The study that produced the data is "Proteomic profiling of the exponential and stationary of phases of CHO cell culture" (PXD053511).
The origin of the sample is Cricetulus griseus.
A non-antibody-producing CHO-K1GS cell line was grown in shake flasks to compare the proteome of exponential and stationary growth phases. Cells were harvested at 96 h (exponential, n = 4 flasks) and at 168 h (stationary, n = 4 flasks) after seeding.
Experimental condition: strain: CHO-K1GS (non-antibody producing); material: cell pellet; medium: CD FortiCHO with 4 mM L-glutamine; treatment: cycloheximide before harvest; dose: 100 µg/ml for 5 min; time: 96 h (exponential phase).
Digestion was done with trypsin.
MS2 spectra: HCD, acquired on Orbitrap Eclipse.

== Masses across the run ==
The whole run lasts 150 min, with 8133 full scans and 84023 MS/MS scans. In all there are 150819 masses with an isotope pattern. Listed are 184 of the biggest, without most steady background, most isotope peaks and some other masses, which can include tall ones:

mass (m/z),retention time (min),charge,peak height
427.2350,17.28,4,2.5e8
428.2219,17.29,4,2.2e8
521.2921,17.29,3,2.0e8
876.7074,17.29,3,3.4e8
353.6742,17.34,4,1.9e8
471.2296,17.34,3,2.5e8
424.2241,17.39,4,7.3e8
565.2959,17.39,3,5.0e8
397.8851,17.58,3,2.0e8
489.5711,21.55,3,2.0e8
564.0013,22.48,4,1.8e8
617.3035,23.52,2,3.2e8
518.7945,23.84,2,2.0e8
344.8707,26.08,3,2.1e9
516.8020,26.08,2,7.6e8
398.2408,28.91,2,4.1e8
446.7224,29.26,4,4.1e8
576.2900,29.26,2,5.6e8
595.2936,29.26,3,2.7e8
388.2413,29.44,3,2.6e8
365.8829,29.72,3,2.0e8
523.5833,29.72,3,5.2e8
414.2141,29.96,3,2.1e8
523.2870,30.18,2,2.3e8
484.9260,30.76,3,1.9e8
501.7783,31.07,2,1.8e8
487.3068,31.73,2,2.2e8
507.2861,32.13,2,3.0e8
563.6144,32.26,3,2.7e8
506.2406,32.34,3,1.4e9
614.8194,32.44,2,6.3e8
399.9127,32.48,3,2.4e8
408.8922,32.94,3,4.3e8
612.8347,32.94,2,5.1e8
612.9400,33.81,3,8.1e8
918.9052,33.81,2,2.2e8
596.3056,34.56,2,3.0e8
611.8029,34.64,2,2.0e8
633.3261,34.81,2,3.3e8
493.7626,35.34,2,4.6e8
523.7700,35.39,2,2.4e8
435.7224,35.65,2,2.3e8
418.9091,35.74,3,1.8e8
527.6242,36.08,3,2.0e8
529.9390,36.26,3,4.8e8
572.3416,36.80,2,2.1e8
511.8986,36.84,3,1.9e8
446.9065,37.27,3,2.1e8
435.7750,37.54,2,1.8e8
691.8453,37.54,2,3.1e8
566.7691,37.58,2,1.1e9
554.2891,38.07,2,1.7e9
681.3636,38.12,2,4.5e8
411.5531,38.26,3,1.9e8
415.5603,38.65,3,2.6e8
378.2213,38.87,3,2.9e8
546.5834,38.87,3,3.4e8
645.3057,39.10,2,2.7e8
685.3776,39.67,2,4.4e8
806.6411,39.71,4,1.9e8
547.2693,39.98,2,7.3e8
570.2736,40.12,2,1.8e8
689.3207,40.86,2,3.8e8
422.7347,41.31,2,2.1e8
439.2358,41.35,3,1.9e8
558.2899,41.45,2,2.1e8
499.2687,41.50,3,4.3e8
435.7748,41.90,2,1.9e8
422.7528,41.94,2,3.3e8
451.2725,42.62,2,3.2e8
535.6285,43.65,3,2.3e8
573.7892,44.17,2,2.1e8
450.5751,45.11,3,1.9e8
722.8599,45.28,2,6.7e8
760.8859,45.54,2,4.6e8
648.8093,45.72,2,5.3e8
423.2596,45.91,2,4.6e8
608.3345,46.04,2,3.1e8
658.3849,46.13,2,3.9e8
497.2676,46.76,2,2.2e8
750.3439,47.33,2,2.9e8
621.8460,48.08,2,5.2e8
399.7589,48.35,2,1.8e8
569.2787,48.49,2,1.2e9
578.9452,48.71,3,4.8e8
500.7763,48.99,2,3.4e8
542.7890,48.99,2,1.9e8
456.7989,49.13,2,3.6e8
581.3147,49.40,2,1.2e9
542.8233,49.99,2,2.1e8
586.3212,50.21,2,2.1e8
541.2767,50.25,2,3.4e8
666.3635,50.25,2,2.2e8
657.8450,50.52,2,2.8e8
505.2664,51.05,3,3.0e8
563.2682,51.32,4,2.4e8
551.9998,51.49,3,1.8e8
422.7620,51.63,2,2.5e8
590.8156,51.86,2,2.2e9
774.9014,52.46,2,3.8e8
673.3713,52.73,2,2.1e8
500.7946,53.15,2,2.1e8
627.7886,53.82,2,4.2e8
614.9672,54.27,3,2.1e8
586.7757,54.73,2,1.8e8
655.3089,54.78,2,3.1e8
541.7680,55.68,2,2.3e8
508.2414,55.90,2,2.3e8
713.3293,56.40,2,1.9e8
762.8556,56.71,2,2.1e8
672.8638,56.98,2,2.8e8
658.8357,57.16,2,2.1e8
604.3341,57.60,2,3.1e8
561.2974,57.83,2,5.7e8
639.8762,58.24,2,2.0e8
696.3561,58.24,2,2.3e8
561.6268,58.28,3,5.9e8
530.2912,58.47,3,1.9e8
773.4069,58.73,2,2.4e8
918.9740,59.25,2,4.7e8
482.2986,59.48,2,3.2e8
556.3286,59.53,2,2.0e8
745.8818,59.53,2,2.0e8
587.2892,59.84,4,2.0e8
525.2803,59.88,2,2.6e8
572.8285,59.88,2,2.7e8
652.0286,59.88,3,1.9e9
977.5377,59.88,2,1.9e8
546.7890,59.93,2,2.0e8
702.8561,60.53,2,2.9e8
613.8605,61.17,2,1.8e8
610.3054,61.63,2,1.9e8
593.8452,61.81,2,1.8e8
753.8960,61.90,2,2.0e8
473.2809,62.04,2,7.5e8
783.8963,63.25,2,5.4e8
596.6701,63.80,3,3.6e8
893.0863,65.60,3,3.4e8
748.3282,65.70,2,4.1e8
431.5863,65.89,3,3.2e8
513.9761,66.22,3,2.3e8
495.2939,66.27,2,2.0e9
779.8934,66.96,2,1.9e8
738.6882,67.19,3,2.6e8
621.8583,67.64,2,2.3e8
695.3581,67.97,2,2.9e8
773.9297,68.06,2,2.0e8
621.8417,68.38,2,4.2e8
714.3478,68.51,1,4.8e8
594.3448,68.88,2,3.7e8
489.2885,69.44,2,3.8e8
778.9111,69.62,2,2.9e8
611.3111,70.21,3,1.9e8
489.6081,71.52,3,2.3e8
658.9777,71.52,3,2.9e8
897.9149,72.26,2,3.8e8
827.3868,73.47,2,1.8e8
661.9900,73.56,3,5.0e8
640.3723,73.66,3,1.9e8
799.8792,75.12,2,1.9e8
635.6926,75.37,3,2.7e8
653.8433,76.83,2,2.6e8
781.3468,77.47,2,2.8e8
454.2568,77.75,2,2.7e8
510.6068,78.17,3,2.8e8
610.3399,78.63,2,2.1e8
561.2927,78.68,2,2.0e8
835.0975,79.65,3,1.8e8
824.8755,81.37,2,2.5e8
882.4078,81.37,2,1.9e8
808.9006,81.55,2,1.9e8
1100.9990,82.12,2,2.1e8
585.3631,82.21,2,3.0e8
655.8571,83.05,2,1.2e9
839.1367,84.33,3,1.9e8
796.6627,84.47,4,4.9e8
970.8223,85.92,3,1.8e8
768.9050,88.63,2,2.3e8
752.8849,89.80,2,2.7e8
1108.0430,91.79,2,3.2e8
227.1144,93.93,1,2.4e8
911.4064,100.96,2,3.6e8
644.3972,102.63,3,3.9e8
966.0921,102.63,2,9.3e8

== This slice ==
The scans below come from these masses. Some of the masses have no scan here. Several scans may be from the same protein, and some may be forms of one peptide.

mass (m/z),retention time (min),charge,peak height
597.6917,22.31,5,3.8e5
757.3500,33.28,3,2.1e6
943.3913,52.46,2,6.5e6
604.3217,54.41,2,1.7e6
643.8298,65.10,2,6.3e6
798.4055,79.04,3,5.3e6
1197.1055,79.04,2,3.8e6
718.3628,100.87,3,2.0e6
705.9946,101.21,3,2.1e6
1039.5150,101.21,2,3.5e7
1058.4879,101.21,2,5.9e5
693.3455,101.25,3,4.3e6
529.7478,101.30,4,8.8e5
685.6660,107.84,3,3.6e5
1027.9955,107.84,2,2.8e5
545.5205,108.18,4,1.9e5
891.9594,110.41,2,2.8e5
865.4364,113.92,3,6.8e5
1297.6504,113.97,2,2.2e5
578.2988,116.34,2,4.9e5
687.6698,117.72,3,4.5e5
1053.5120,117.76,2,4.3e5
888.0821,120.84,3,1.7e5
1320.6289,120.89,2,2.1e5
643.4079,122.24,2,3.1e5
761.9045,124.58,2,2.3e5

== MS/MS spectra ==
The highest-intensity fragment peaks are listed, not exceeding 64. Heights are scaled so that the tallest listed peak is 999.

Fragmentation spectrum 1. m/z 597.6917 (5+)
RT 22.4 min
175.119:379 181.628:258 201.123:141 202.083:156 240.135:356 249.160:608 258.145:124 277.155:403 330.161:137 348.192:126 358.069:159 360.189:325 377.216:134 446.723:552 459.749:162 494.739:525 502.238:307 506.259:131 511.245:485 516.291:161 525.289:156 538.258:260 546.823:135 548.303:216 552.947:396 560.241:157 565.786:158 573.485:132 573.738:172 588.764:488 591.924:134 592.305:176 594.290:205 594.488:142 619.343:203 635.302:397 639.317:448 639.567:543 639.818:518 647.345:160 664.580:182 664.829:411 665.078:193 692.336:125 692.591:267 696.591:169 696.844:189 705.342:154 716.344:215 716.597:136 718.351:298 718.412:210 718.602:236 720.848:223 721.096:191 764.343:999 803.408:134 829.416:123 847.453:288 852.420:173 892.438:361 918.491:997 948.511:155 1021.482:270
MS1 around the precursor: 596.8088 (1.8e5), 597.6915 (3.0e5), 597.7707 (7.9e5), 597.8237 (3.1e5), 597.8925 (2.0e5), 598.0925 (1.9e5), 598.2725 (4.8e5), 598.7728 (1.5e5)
Fragment matches:
  175.119 y1
  202.083 b2
  330.161 y9 3+
  360.189 y6 2+
  494.739 y9 2+
  525.289 y4
  538.258 y10 2+
  552.947 y15 3+
  594.290 precursor-NH3 5+
  594.488 precursor-NH3 5+ isotope
  716.344 y13 2+
Suggested sequence: NSQTPQKDDSNLPKDQLSPGDGHHVNR (good, 85%)
Further peaks fit a co-eluting peptide: YLAEVASGEKK (2+), giving b2 277.155, b3 348.192, y5 548.303, y6 619.343, b6 647.345, y7 718.412, y8 847.453, y9 918.491

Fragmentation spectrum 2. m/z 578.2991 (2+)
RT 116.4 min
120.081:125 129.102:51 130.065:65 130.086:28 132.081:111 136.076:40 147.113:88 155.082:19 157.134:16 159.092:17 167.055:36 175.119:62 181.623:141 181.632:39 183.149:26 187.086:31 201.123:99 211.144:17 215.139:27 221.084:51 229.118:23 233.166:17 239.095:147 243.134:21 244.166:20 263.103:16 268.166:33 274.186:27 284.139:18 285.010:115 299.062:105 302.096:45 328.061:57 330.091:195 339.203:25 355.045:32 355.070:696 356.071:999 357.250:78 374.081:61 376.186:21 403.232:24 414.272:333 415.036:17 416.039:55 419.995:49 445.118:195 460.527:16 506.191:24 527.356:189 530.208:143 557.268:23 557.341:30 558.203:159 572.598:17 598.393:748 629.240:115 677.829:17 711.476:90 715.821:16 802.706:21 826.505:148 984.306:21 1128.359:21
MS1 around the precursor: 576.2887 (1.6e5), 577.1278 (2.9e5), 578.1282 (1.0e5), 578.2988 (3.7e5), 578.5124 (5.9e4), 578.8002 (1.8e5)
Fragment matches:
  129.102 y1-H2O
  130.086 y1-NH3
  147.113 y1
  159.092 imm. W
  268.166 int(LGP)
  302.096 a2
  330.091 b2
  339.203 int(ALGP)
  357.250 y3
  414.272 y4
  445.118 b3
  527.356 y5
  530.208 a4
  558.203 b4
  598.393 y6
  629.240 b5
  711.476 y7
  826.505 y8
Suggested sequence: C(pyrocam)WDIALGPLK (fair, 75%)

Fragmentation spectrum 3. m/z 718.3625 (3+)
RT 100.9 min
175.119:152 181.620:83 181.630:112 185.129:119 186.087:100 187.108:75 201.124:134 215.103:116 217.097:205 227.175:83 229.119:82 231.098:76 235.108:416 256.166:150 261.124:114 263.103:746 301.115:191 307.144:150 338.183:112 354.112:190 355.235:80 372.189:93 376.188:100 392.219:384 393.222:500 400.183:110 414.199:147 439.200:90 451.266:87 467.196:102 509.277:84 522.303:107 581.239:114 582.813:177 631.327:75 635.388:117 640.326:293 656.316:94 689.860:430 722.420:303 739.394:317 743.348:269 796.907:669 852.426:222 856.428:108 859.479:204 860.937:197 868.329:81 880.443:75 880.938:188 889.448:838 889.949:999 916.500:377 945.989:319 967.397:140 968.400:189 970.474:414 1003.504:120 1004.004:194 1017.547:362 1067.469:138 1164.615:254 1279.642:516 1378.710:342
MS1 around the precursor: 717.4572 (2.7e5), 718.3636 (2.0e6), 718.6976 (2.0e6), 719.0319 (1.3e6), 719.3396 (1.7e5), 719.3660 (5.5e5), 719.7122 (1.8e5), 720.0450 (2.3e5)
Fragment matches:
  175.119 y1
  185.129 int(LA)
  186.087 int(GQ)
  187.108 int(DV-CO)
  201.124 int(SL)
  215.103 int(DV)
  229.119 int(DL)
  235.108 a2
  263.103 b2
  301.115 int(GQD)
  338.183 y2
  376.188 b3
  400.183 int(GQDV)
  414.199 int(DLGQ)
  451.266 y3
  509.277 y9 2+
  522.303 y4
  582.813 y10 2+
  635.388 y5
  640.326 y11 2+
  689.860 y12 2+
  722.420 y6
  739.394 y13 2+
  796.907 y14 2+
  852.426 y15-NH3 2+
  856.428 b8-H2O
  859.479 y7
  860.937 y15 2+
  880.443 y16-H2O 2+
  880.938 y16-NH3 2+
  889.448 y16 2+
  889.949 y16 2+ isotope
  916.500 y8
  945.989 y17 2+
  1003.504 y18 2+
  1004.004 y18 2+ isotope
  1017.547 y9
  1164.615 y10
  1279.642 y11
  1378.710 y12
Suggested sequence: FDLGQDVVDFTGHSLALYR (firm, 99%)

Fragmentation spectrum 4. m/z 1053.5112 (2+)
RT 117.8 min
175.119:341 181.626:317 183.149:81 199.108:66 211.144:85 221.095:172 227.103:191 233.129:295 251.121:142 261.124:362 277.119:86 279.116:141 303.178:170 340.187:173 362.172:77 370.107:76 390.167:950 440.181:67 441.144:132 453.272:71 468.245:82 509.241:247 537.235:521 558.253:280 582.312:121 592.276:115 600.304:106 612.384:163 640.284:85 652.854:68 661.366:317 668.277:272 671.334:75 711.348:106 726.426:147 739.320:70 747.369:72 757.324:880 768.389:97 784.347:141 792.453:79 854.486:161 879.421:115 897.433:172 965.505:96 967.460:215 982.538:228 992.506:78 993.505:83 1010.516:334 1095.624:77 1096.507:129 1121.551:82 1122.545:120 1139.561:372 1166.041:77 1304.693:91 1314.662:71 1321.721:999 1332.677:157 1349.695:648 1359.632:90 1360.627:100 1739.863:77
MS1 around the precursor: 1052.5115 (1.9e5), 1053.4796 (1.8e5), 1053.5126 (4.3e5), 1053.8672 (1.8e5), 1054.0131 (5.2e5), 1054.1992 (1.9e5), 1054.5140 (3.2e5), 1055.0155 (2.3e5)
Fragment matches:
  221.095 y2
  340.187 int(PEL)
  390.167 int(PYE)
  440.181 int(YEF)
  453.272 int(PELL)
  537.235 int(PYEF)
  558.253 b5
  582.312 int(PELLE)
  600.304 int(PIPYE)
  668.277 int(PYEFM)
  739.320 y6-H2O
  747.369 int(PIPYEF)
  757.324 y6
  784.347 b7
  879.421 b8-H2O
  897.433 b8
  967.460 y8
  992.506 b9-H2O
  993.505 b9-H2O isotope
  1010.516 b9
  1096.507 y9
  1121.551 b10-H2O
  1139.561 b10
  1332.677 b12-NH3
  1349.695 b12
Suggested sequence: T(fo)NGKEPELLEPIPYEFMA (speculative, 20%); (fo)-TNGKEPELLEPIPYEFMA (speculative, 15%)

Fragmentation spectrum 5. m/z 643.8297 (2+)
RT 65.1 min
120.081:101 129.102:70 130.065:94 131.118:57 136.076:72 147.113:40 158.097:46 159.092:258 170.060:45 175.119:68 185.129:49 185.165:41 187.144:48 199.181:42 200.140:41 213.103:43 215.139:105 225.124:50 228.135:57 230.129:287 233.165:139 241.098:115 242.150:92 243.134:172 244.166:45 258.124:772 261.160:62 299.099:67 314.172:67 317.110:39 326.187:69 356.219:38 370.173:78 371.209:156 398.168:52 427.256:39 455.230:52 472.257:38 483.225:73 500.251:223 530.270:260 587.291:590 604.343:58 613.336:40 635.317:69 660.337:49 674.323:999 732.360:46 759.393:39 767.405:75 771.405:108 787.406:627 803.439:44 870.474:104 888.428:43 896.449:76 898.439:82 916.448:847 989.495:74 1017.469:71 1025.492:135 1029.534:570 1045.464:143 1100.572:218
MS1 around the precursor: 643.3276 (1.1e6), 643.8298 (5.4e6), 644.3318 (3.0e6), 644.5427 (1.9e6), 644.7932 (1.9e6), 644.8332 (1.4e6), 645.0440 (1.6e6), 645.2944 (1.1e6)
Fragment matches:
  159.092 imm. W
  175.119 y1
  185.129 int(AI)
  215.139 int(IE-CO)
  225.124 int(IE-H2O)
  230.129 a2
  243.134 int(IE)
  258.124 b2
  314.172 int(AIE)
  356.219 int(IEL)
  371.209 b3
  427.256 int(AIEL)
  472.257 a4
  500.251 b4
  530.270 y6
  587.291 y7
  613.336 b5
  635.317 precursor-NH3 2+
  674.323 y8
  787.406 y9
  898.439 y10-H2O
  916.448 y10
  1029.534 y11
  1100.572 y12
Suggested sequence: WAIELSGPGGGSR (firm, 99%)

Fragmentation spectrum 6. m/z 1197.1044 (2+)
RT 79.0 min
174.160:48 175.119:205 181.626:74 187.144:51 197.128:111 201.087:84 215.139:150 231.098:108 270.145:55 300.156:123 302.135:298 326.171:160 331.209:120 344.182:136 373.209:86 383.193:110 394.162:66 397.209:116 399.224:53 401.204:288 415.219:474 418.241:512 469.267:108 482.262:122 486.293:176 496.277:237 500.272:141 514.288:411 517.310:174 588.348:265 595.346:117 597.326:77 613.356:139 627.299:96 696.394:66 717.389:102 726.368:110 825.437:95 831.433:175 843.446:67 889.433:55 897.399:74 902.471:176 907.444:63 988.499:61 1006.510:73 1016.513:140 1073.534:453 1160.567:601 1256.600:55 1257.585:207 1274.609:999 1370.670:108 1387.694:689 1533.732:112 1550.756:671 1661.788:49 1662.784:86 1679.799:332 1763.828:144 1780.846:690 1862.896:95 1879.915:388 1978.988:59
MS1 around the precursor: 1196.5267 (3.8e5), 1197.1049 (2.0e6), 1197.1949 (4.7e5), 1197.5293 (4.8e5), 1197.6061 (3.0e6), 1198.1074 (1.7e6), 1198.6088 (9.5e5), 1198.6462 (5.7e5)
Fragment matches:
  175.119 y1
  187.144 a2
  197.128 b2-H2O
  201.087 int(EA)
  215.139 b2
  231.098 int(TE)
  300.156 int(EAV)
  302.135 int(TEA)
  326.171 b3-H2O
  331.209 y3
  344.182 b3
  394.162 int(TEY)
  397.209 b4-H2O
  399.224 int(EAVV)
  401.204 int(TEAV)
  415.219 b4
  418.241 y4
  486.293 a5
  496.277 b5-H2O
  514.288 b5
  517.310 y5
  588.348 y6
  595.346 b6-H2O
  613.356 b6
  696.394 b7-H2O
  717.389 y7
  825.437 b8-H2O
  831.433 y8
  843.446 b8
  902.471 y9
  988.499 b9-H2O
  1006.510 b9
  1016.513 y10
  1073.534 y11
  1160.567 y12
  1256.600 y13-H2O
  1257.585 y13-NH3
  1274.609 y13
  1370.670 y14-NH3
  1387.694 y14
  1533.732 y15-NH3
  1550.756 y15
  1661.788 y16-H2O
  1662.784 y16-NH3
  1679.799 y16
  1763.828 y17-NH3
  1780.846 y17
  1862.896 y18-NH3
  1879.915 y18
  1978.988 y19
Suggested sequence: LTEAVVTEYLNSGNANEAVSGVR (firm, 99%)

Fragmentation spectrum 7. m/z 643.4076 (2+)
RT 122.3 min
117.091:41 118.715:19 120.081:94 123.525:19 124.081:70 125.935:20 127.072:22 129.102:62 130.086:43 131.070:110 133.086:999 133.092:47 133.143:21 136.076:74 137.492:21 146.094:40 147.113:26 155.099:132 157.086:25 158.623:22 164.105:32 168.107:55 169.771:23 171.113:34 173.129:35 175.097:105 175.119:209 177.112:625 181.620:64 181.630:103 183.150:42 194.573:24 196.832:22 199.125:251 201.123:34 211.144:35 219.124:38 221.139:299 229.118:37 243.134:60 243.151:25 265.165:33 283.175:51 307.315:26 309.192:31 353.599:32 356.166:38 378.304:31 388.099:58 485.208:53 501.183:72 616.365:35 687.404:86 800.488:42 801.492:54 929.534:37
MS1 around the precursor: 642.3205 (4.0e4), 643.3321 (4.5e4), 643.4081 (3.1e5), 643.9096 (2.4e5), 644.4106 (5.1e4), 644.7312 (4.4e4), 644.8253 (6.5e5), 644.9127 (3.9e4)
Fragment matches: nothing assigned
Suggested sequence: no reliable match

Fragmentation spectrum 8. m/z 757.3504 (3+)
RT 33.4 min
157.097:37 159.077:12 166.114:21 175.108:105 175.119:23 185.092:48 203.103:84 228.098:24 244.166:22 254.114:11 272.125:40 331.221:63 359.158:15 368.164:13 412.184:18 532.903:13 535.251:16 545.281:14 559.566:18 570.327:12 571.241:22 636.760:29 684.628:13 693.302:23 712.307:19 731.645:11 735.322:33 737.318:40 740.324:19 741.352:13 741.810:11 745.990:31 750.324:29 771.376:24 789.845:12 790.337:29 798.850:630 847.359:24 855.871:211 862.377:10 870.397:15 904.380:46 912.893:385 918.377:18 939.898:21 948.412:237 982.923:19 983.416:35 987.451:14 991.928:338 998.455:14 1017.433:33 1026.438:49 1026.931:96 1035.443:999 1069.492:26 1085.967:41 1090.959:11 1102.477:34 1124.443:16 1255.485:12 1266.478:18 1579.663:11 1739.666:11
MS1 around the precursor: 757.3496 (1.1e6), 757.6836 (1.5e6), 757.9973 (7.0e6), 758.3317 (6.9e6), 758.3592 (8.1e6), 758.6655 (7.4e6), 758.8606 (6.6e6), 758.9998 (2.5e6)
Fragment matches:
  175.119 y1
  535.251 b9 2+
  741.352 b6
  771.376 y7
  870.397 b7
  987.451 y9
  998.455 b8
  1069.492 b9
  1102.477 y10
Suggested sequence: (ac)-SRPQTEEQAVDSEGDSSLHR (good, 90%)

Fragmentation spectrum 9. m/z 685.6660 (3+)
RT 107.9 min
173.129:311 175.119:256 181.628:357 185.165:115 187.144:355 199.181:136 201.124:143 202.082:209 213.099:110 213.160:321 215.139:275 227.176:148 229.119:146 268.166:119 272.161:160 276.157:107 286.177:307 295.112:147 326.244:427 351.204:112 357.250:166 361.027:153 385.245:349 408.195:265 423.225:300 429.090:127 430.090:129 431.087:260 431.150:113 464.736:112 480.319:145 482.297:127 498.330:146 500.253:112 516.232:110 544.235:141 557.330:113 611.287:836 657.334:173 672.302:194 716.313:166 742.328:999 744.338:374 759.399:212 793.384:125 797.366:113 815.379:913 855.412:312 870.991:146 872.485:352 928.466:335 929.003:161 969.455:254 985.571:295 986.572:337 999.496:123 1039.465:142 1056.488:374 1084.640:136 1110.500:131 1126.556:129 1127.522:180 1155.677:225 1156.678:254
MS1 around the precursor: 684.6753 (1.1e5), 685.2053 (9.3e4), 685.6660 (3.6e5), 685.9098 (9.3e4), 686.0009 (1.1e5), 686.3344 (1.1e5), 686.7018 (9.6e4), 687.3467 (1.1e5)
Fragment matches:
  272.161 int(LAS)
  276.157 y2
  423.225 y3
  516.232 int(PSTET)
  611.287 y5
  742.328 y6
  744.338 b7
  797.366 b8-H2O
  815.379 b8
  855.412 y7
  928.466 b9
  969.455 y8
  999.496 b10
  1039.465 y9-NH3
  1056.488 y9
  1110.500 y10-NH3
  1127.522 y10
Suggested sequence: VPSTETEALASNLMGMFEK (firm, 99%)

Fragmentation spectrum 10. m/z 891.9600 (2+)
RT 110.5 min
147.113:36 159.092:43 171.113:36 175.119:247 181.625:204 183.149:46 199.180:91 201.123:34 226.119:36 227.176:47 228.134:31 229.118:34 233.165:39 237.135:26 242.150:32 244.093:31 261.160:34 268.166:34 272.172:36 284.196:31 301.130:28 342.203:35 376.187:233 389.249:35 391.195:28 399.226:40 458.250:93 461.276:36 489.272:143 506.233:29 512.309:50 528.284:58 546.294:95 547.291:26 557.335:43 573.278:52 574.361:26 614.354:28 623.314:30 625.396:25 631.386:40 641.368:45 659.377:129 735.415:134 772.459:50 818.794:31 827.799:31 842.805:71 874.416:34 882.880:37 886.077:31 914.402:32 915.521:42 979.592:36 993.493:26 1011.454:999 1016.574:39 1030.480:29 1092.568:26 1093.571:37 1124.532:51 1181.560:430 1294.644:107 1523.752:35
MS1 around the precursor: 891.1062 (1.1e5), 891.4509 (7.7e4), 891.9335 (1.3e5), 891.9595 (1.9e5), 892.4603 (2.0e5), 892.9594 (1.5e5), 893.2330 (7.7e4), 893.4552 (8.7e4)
Fragment matches:
  159.092 imm. W
  171.113 int(IG)
  175.119 y1
  199.180 int(LI-CO)
  201.123 int(DL-CO)
  227.176 int(LI)
  229.118 int(DL)
  233.165 a2
  261.160 b2
  268.166 int(GLP)
  272.172 y2
  284.196 int(LIG)
  342.203 int(DLI)
  376.187 b3
  399.226 int(DLIG)
  458.250 y3
  461.276 a4
  489.272 b4
  506.233 y8 2+
  573.278 y4
  631.386 a6
  641.368 b6-H2O
  659.377 b6
  772.459 b7
  914.402 y7
  1011.454 y8
  1124.532 y9
  1181.560 y10
  1294.644 y11
Suggested sequence: IFDLIGLPPEDDWPR (firm, 99%)

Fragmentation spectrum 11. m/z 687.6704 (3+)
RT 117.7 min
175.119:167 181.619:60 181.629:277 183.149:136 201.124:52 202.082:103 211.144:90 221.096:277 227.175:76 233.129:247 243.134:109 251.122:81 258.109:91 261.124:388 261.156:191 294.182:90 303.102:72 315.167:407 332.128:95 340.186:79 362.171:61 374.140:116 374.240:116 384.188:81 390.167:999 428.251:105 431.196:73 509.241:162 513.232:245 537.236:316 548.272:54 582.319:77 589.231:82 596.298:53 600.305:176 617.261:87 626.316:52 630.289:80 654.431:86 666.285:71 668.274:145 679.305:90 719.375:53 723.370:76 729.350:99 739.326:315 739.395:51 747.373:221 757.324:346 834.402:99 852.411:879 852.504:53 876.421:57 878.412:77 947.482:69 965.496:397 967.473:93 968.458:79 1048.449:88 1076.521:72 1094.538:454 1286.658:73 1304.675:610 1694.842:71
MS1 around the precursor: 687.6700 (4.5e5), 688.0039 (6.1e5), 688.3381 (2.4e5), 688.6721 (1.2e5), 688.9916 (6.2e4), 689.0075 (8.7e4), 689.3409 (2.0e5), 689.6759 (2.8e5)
Fragment matches:
  221.096 y2
  315.167 int(GKE)
  340.186 int(PEL)
  384.188 b4
  390.167 int(PYE)
  513.232 b5
  537.236 int(PYEF)
  596.298 b11 2+
  600.305 int(PIPYE)
  668.274 int(PYEFM)
  739.326 b7
  747.373 int(PIPYEF)
  757.324 y6
  834.402 b8-H2O
  852.411 b8
  947.482 b9-H2O
  965.496 b9
  1076.521 b10-H2O
  1094.538 b10
  1286.658 b12-H2O
  1304.675 b12
Suggested sequence: TN(-nh3)GKEPELLEPIPYEFMA (fair, 70%)

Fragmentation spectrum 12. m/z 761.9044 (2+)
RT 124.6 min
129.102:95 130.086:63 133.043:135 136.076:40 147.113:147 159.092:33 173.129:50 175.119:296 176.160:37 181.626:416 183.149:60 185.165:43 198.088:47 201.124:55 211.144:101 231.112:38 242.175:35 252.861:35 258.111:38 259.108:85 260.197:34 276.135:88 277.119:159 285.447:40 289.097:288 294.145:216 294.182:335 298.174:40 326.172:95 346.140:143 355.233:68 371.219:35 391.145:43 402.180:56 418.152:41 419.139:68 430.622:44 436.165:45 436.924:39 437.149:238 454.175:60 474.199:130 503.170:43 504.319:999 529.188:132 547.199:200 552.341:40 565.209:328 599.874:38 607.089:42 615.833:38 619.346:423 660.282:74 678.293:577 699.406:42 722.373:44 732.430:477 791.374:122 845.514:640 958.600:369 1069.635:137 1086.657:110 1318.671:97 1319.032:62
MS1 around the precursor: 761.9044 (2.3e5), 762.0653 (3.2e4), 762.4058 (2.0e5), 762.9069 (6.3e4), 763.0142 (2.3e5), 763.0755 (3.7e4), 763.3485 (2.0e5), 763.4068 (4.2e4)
Fragment matches:
  129.102 y1-H2O
  130.086 y1-NH3
  133.043 imm. C(cam)
  147.113 y1
  260.197 y2
  418.152 b3-H2O
  419.139 b3-NH3
  436.165 b3
  547.199 b4-H2O
  565.209 b4
  660.282 b5-H2O
  678.293 b5
  732.430 y6
  791.374 b6
  845.514 y7
  958.600 y8
  1069.635 y9-H2O
Suggested sequence: FC(cam)QELIKQSELK (good, 85%); FQC(cam)ELIKQSELK (speculative, 10%)

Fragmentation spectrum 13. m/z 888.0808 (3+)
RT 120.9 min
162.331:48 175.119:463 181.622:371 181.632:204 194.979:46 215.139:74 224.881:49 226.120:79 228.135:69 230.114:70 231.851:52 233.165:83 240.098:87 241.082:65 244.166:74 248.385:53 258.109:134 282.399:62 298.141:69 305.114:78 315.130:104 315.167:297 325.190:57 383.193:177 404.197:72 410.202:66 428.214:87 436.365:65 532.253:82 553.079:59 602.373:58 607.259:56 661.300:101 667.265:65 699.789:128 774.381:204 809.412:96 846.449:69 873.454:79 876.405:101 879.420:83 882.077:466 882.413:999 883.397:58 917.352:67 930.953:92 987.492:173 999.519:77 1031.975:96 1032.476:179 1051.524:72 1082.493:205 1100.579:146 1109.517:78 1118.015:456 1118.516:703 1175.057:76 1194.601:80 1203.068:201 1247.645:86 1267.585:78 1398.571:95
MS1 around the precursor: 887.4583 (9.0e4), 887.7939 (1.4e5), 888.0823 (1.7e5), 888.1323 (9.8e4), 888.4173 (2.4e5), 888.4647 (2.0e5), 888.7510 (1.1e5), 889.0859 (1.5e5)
Fragment matches:
  228.135 int(LN)
  230.114 a2
  240.098 b2-H2O
  241.082 b2-NH3
  244.166 y2
  258.109 b2
  315.130 b3
  404.197 y3
  410.202 b4-H2O
  428.214 b4
  532.253 y4
  661.300 y5
  774.381 y6
  873.454 y7
  882.077 precursor-H2O 3+
  882.413 precursor-NH3 3+
  987.492 y8
  1031.975 y17 2+
  1032.476 y17 2+ isotope
  1082.493 y18 2+
  1100.579 y9
  1118.015 y19 2+
  1118.516 y19 2+ isotope
  1203.068 y21 2+
  1247.645 y10
  1267.585 y22 2+
  1398.571 b13-NH3
Suggested sequence: QEGIATSDNFMQAFLNVLEQC(cam)PK, carrying a sodium ion in place of a proton (+21.982 Da) at an undetermined site (good, 90%)

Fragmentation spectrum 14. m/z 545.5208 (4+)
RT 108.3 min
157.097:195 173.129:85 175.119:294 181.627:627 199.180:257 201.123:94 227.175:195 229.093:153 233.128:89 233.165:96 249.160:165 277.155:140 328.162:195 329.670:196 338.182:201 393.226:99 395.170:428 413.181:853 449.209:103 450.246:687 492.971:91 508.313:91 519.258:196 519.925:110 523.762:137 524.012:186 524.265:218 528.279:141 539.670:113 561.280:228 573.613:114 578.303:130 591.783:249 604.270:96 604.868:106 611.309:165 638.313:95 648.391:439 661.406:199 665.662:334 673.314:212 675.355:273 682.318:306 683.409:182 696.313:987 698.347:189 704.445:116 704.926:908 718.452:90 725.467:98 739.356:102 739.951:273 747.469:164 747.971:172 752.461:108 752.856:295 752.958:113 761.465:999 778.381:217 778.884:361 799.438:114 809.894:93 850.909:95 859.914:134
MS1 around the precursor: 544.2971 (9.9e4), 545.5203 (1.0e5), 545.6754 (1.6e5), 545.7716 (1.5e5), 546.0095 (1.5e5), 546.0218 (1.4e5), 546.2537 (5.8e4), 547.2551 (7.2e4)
Fragment matches:
  157.097 a2
  175.119 y1
  329.670 y6-NH3 2+
  338.182 y6 2+
  393.226 y3
  450.246 y4
  523.762 y18 4+
  524.012 y18 4+ isotope
  524.265 y18 4+ 2nd isotope
  561.280 y5-NH3
  578.303 y5
  591.783 y11 2+
  673.314 y12 2+
  675.355 y6
  778.381 y14 2+
  778.884 y14 2+ isotope
  850.909 y15-H2O 2+
  859.914 y15 2+
Suggested sequence: SPYLYPLYGLGELPQGFAR and a calcium ion in place of two protons (+37.947 Da), position not fixed by the fragments (good, 90%)

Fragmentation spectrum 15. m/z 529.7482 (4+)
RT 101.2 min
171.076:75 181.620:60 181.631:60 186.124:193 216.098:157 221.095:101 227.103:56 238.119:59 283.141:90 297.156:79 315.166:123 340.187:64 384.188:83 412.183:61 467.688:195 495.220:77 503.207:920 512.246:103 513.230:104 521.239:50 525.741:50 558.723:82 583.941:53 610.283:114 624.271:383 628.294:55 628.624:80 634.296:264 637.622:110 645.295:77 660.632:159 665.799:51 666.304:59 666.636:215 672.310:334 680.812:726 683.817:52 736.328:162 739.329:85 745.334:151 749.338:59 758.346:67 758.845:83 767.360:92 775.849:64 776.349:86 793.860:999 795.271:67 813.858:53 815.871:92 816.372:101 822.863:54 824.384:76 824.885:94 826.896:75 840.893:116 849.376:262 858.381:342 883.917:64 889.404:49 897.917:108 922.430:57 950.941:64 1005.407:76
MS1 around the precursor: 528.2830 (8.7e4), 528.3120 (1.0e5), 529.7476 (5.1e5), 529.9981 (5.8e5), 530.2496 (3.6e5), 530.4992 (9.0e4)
Fragment matches:
  216.098 b2
  221.095 y2
  384.188 b4-NH3
  512.246 b5-H2O
  513.230 b5-NH3
  610.283 b6-NH3
  739.329 b7-NH3
  795.271 y6
  922.430 y15 2+
  950.941 y16 2+
  1005.407 y8
Suggested sequence: TNGKEPELLEPIPYEFMA plus a calcium ion in place of two protons (+37.947 Da), site not determined (tentative, 40%)

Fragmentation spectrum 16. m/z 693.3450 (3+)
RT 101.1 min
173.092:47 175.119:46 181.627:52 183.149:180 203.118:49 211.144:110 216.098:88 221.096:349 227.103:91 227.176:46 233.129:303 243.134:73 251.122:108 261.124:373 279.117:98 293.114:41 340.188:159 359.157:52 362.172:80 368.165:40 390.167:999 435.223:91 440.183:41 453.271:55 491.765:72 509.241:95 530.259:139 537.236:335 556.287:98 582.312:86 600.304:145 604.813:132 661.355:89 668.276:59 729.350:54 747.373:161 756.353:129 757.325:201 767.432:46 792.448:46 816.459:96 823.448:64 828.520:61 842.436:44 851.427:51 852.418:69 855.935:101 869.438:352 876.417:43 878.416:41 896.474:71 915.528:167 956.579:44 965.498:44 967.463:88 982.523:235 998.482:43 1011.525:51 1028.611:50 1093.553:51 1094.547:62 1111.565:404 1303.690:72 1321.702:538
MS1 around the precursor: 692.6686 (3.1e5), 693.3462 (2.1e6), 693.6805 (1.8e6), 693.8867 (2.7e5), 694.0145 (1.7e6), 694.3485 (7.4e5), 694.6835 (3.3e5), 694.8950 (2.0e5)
Fragment matches:
  183.149 int(PI-CO)
  211.144 int(PI)
  216.098 b2
  221.096 y2
  227.103 int(EP)
  227.176 int(LL)
  233.129 int(PY-CO)
  243.134 int(EL)
  251.122 int(FM-CO)
  261.124 int(PY)
  279.117 int(FM)
  293.114 int(YE)
  340.188 int(PEL)
  368.165 y3
  390.167 int(PYE)
  435.223 b8 2+
  440.183 int(YEF)
  453.271 int(PELL)
  491.765 b9 2+
  530.259 b5
  537.236 int(PYEF)
  556.287 b10 2+
  582.312 int(PELLE)
  600.304 int(PIPYE)
  604.813 b11 2+
  661.355 b12 2+
  668.276 int(PYEFM)
  747.373 int(PIPYEF)
  756.353 b7
  757.325 y6
  851.427 b8-H2O
  852.418 b8-NH3
  855.935 b15 2+
  869.438 b8
  965.498 b9-NH3
  967.463 y8
  982.523 b9
  1093.553 b10-H2O
  1094.547 b10-NH3
  1111.565 b10
  1303.690 b12-H2O
  1321.702 b12
Suggested sequence: TNGKEPELLEPIPYEFMA (firm, 99%)

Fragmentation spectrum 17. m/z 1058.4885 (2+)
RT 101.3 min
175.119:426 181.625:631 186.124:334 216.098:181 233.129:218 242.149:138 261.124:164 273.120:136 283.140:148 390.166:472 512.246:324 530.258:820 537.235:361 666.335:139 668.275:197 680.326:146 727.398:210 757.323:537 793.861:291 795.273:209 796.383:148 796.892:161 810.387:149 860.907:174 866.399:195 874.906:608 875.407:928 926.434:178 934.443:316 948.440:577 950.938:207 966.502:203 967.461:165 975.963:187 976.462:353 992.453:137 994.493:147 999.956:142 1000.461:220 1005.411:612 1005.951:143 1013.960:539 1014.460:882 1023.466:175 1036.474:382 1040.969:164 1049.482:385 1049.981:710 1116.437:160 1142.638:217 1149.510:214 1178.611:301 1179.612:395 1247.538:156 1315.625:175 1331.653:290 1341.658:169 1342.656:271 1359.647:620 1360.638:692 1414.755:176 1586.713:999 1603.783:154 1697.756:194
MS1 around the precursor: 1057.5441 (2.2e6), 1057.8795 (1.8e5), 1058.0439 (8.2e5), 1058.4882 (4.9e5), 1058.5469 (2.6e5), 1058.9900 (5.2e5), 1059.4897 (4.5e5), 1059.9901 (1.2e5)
Relative to scan 16, this peptide measures about 37.95 Da heavier. Recurring here: scan 16's b2, b5, y6 and y8. Shifted by that mass, divided by the ion's charge: that scan's b10 to 1149.510, b12 to 1359.647, b12 2+ to 680.326, b15 2+ to 874.906.
Fragment matches:
  186.124 int(GK)
  216.098 b2
  233.129 int(PY-CO)
  261.124 int(PY)
  273.120 b3
  390.166 int(PYE)
  512.246 b5-H2O
  530.258 b5
  537.235 int(PYEF)
  668.275 int(PYEFM)
  680.326 b12 2+
  757.323 y6
  810.387 b14 2+
  866.399 b15-NH3 2+
  874.906 b15 2+
  875.407 b15 2+ isotope
  948.440 b16 2+
  950.938 y16 2+
  967.461 y8
  1013.960 b17 2+
  1014.460 b17 2+ isotope
  1049.482 precursor-H2O 2+
  1049.981 precursor-NH3 2+
  1116.437 y9-H2O
  1149.510 b10
  1247.538 y10
  1331.653 a12
  1359.647 b12
  1360.638 b12 isotope
  1586.713 y13
  1697.756 y14-H2O
Suggested sequence: TNGKEPELLEPIPYEFMA plus a calcium ion in place of two protons (+37.947 Da), site not determined (good, 90%)

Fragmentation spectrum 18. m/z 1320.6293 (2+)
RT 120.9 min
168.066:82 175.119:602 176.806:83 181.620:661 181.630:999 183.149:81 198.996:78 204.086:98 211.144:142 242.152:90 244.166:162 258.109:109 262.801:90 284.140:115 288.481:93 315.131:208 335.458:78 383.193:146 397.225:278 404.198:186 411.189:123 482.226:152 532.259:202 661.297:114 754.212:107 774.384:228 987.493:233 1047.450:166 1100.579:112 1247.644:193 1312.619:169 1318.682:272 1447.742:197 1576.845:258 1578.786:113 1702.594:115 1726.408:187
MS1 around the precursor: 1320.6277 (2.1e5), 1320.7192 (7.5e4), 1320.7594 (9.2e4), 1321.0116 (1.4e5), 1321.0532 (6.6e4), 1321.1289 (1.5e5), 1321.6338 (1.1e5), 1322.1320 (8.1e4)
Compared with scan 13, this peptide measures about 21.98 Da lighter. Recurring here: scan 13's y2, y3, y4, y5, y6, y8, y9 and y10.
Fragment matches:
  242.152 int(GIA)
  244.166 y2
  258.109 b2
  315.131 b3
  404.198 y3
  411.189 b4-NH3
  482.226 b5-NH3
  532.259 y4
  661.297 y5
  774.384 y6
  987.493 y8
  1100.579 y9
  1247.644 y10
  1318.682 y11
Suggested sequence: QEGIATSDNFMQAFLNVLEQC(cam)PK (firm, 99%)

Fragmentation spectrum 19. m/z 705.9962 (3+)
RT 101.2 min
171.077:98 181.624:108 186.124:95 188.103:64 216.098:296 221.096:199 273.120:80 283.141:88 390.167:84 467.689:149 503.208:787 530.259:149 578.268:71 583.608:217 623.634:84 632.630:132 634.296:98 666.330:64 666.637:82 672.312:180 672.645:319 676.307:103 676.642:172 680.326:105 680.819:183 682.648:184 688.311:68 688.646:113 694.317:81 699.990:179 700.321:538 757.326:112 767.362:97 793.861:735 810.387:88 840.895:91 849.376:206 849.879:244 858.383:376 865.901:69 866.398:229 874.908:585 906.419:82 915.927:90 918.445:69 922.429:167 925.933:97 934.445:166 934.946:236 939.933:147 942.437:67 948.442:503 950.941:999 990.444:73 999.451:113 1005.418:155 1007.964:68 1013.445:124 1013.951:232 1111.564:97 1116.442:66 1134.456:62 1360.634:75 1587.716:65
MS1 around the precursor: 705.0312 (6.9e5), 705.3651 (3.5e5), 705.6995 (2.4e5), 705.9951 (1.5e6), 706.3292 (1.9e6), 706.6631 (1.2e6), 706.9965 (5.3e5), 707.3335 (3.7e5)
Fragment matches: nothing assigned
Suggested sequence: no confident match

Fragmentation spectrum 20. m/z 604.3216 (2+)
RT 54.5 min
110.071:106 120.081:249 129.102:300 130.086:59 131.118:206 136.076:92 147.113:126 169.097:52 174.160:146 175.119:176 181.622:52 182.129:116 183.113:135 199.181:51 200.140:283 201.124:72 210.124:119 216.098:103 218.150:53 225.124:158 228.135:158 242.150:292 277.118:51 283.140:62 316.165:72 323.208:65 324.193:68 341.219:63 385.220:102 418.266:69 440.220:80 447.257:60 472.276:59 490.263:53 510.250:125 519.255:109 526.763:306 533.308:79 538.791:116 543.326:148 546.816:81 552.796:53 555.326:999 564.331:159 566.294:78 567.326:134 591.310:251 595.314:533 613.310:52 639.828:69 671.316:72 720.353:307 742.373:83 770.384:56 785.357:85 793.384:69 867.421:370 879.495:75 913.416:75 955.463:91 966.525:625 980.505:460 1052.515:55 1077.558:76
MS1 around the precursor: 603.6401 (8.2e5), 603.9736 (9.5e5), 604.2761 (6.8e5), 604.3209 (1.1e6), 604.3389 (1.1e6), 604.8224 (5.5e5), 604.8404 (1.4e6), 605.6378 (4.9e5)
Fragment matches:
  120.081 imm. F
  175.119 y1
  200.140 a2
  210.124 b2-H2O
  228.135 b2
  323.208 b3-H2O
  324.193 b3-NH3
  341.219 b3
  490.263 y4
  591.310 y5
  595.314 precursor-H2O 2+
  720.353 y6
  867.421 y7
  980.505 y8
Suggested sequence: QVLFETEVSR (firm, 99%)

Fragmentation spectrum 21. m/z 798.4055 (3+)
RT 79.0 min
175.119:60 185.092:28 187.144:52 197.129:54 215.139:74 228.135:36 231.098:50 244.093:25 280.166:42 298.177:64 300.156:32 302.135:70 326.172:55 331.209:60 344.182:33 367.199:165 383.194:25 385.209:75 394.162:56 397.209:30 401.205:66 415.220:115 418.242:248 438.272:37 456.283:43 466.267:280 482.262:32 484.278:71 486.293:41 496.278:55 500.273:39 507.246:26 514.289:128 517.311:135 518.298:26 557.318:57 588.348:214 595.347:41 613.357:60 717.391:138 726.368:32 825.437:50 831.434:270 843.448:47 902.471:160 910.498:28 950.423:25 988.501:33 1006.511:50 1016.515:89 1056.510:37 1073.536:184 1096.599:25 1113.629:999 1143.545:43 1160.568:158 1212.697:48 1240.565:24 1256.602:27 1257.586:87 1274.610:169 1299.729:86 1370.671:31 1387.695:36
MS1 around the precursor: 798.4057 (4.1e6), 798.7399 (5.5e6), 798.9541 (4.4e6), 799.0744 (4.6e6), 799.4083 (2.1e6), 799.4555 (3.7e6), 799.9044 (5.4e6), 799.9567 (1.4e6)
The same neutral mass as scan 6, at another charge and at about the same time. Shared peaks include that scan's y7, y8, y9, y10, y11, y12, y13 and y14.
Fragment matches:
  175.119 y1
  187.144 a2
  197.129 b2-H2O
  215.139 b2
  228.135 int(LN)
  231.098 int(TE)
  244.093 int(NE)
  300.156 int(EAV)
  302.135 int(TEA)
  326.172 b3-H2O
  331.209 y3
  344.182 b3
  394.162 int(TEY)
  397.209 b4-H2O
  401.205 int(TEAV)
  415.220 b4
  418.242 y4
  486.293 a5
  496.278 b5-H2O
  507.246 int(TEYL)
  514.289 b5
  517.311 y5
  588.348 y6
  595.347 b6-H2O
  613.357 b6
  717.391 y7
  825.437 b8-H2O
  831.434 y8
  843.448 b8
  902.471 y9
  988.501 b9-H2O
  1006.511 b9
  1016.515 y10
  1056.510 y11-NH3
  1073.536 y11
  1143.545 y12-NH3
  1160.568 y12
  1256.602 y13-H2O
  1257.586 y13-NH3
  1274.610 y13
  1370.671 y14-NH3
  1387.695 y14
Suggested sequence: LTEAVVTEYLNSGNANEAVSGVR (firm, 99%)
Further peaks fit a co-eluting peptide: SPISVPGGSALISNLGK (2+), giving b2 185.092, b3 298.177, b4 385.209, b5 484.278, y5 518.298, y12 1113.629, y13 1212.697, y14 1299.729

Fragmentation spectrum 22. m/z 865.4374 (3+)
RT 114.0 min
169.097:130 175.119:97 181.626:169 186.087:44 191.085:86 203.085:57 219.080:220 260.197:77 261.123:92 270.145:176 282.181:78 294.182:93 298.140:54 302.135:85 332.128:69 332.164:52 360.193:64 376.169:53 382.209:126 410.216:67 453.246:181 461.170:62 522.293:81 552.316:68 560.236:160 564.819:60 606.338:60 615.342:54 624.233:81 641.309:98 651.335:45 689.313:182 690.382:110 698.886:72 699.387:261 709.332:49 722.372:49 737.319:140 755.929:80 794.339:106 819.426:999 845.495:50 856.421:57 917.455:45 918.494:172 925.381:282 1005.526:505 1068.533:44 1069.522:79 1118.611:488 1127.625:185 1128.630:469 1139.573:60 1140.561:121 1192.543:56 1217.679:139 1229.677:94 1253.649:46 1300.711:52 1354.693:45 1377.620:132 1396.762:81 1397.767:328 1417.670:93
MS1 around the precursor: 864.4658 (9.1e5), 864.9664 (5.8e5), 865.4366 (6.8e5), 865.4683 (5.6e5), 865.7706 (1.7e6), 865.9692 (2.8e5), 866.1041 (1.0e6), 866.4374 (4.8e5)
Fragment matches:
  169.097 int(PA)
  186.087 int(AN)
  203.085 b2
  260.197 y2
  298.140 int(PAE)
  332.128 b3
  382.209 int(PVAN)
  410.216 y7 2+
  453.246 int(PVANA)
  461.170 b4
  522.293 y4
  552.316 int(PVANAV)
  560.236 int(PAEFD)
  624.233 b5
  651.335 y5
  722.372 y6
  737.319 b6
  794.339 b7
  819.426 y7
  918.494 y8
  925.381 b8
  1005.526 y9
  1118.611 y10
  1192.543 b11
  1217.679 y11
  1377.620 b13
Suggested sequence: MAEEYLGMPVANAVISVPAEFDLK (firm, 99%)

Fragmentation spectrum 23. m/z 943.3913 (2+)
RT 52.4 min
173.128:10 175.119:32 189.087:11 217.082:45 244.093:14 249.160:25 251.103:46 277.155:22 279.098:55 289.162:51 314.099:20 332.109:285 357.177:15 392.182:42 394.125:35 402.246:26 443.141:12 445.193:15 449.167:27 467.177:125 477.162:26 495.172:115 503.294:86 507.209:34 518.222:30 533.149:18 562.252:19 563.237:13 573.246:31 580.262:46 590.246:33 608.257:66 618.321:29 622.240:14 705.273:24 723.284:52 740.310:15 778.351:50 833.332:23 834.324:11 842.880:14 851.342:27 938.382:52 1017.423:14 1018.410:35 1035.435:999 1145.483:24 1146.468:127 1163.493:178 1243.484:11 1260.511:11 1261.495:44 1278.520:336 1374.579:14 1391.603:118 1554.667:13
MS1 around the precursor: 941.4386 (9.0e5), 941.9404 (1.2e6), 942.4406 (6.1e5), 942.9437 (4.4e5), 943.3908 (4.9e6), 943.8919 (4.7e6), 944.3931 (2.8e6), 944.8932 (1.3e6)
Fragment matches:
  175.119 y1
  189.087 a2
  217.082 b2
  244.093 int(DQ)
  249.160 int(YL-CO)
  251.103 int(DY-CO)
  277.155 int(YL)
  279.098 int(DY)
  289.162 y2
  314.099 b3-H2O
  332.109 b3
  357.177 int(LDQ)
  392.182 int(DYL)
  394.125 int(DDY)
  402.246 y3
  467.177 a4
  477.162 b4-H2O
  495.172 b4
  503.294 y4
  507.209 int(DDYL)
  518.222 y8 2+
  533.149 int(PC(cam)C(cam)D)
  573.246 y9-H2O 2+
  580.262 a5
  590.246 b5-H2O
  608.257 b5
  618.321 y5
  705.273 b6-H2O
  723.284 b6
  778.351 y6
  833.332 b7-H2O
  851.342 b7
  938.382 y7
  1017.423 y8-H2O
  1018.410 y8-NH3
  1035.435 y8
  1145.483 y9-H2O
  1146.468 y9-NH3
  1163.493 y9
  1260.511 y10-H2O
  1261.495 y10-NH3
  1278.520 y10
  1374.579 y11-NH3
  1391.603 y11
  1554.667 y12
Suggested sequence: TDDYLDQPC(cam)C(cam)DTINR (firm, 99%)

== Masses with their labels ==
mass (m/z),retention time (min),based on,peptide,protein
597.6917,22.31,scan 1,NSQTPQKDDSNLPKDQLSPGDGHHVNR,Hspa13
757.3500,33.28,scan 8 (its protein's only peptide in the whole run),(ac)-SRPQTEEQAVDSEGDSSLHR,Tmem175 (rests on one peptide)
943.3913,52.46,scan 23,TDDYLDQPC(cam)C(cam)DTINR,Gdi2
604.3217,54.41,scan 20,QVLFETEVSR,Hspa13
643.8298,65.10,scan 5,WAIELSGPGGGSR,Emc4
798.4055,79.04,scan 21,LTEAVVTEYLNSGNANEAVSGVR,Eif4g2
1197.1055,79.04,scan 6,LTEAVVTEYLNSGNANEAVSGVR,Eif4g2
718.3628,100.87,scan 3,FDLGQDVVDFTGHSLALYR,Gdi2
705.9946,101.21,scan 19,not assigned,-
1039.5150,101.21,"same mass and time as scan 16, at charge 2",TNGKEPELLEPIPYEFMA,Rpl21
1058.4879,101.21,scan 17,"TNGKEPELLEPIPYEFMA, carrying a calcium ion in place of two protons (+37.947 Da) at an undetermined site",Rpl21
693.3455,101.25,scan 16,TNGKEPELLEPIPYEFMA,Rpl21
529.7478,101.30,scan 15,TNGKEPELLEPIPYEFMA + a calcium ion in place of two protons (+37.947 Da) (site open) (only a guess),"Rpl21, if the peptide is right"
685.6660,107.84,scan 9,VPSTETEALASNLMGMFEK,a variant or close relative of Gdi2
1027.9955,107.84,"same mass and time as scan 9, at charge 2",VPSTETEALASNLMGMFEK,a variant or close relative of Gdi2
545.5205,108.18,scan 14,"SPYLYPLYGLGELPQGFAR and a calcium ion in place of two protons (+37.947 Da), position not fixed by the fragments",Gdi2
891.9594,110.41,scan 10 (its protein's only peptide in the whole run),IFDLIGLPPEDDWPR,Cdk4 (rests on one peptide)
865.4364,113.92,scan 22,MAEEYLGMPVANAVISVPAEFDLK,Hspa13
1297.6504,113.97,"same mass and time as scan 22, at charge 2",MAEEYLGMPVANAVISVPAEFDLK,Hspa13
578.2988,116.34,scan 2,C(pyrocam)WDIALGPLK (uncertain),"Emc4, if the peptide is right"
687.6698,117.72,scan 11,TN(-nh3)GKEPELLEPIPYEFMA (uncertain),"Rpl21, if the peptide is right"
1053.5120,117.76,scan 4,T(fo)NGKEPELLEPIPYEFMA (only a guess),"Rpl21, if the peptide is right"
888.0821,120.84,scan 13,QEGIATSDNFMQAFLNVLEQC(cam)PK with a sodium ion in place of a proton (+21.982 Da); the site is not settled,Eif4g2
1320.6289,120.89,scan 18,QEGIATSDNFMQAFLNVLEQC(cam)PK,Eif4g2
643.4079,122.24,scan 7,not assigned,-
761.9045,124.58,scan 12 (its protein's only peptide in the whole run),FC(cam)QELIKQSELK,C-type lectin domain family 1 member B isoform X1 (A0A8C2LV73) (rests on one peptide)

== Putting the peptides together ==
- Scans 1, 20 and 22: 3 peptides of Heat shock 70 kDa protein 13 (Hspa13, A0A9J7FYI4). These scans cover residues 158-181, 317-343 and 358-367 of its 471 residues.
- Scans 3, 9, 14 and 23: 4 peptides of Rab GDP dissociation inhibitor (Gdi2, G3GR73) or of its close relatives.
- Scans 6, 13, 18 and 21: 2 peptides of Eukaryotic translation initiation factor 4 gamma 2 (Eif4g2, A0A9J7FQD8). These scans cover residues 582-604 and 644-666 of its 942 residues.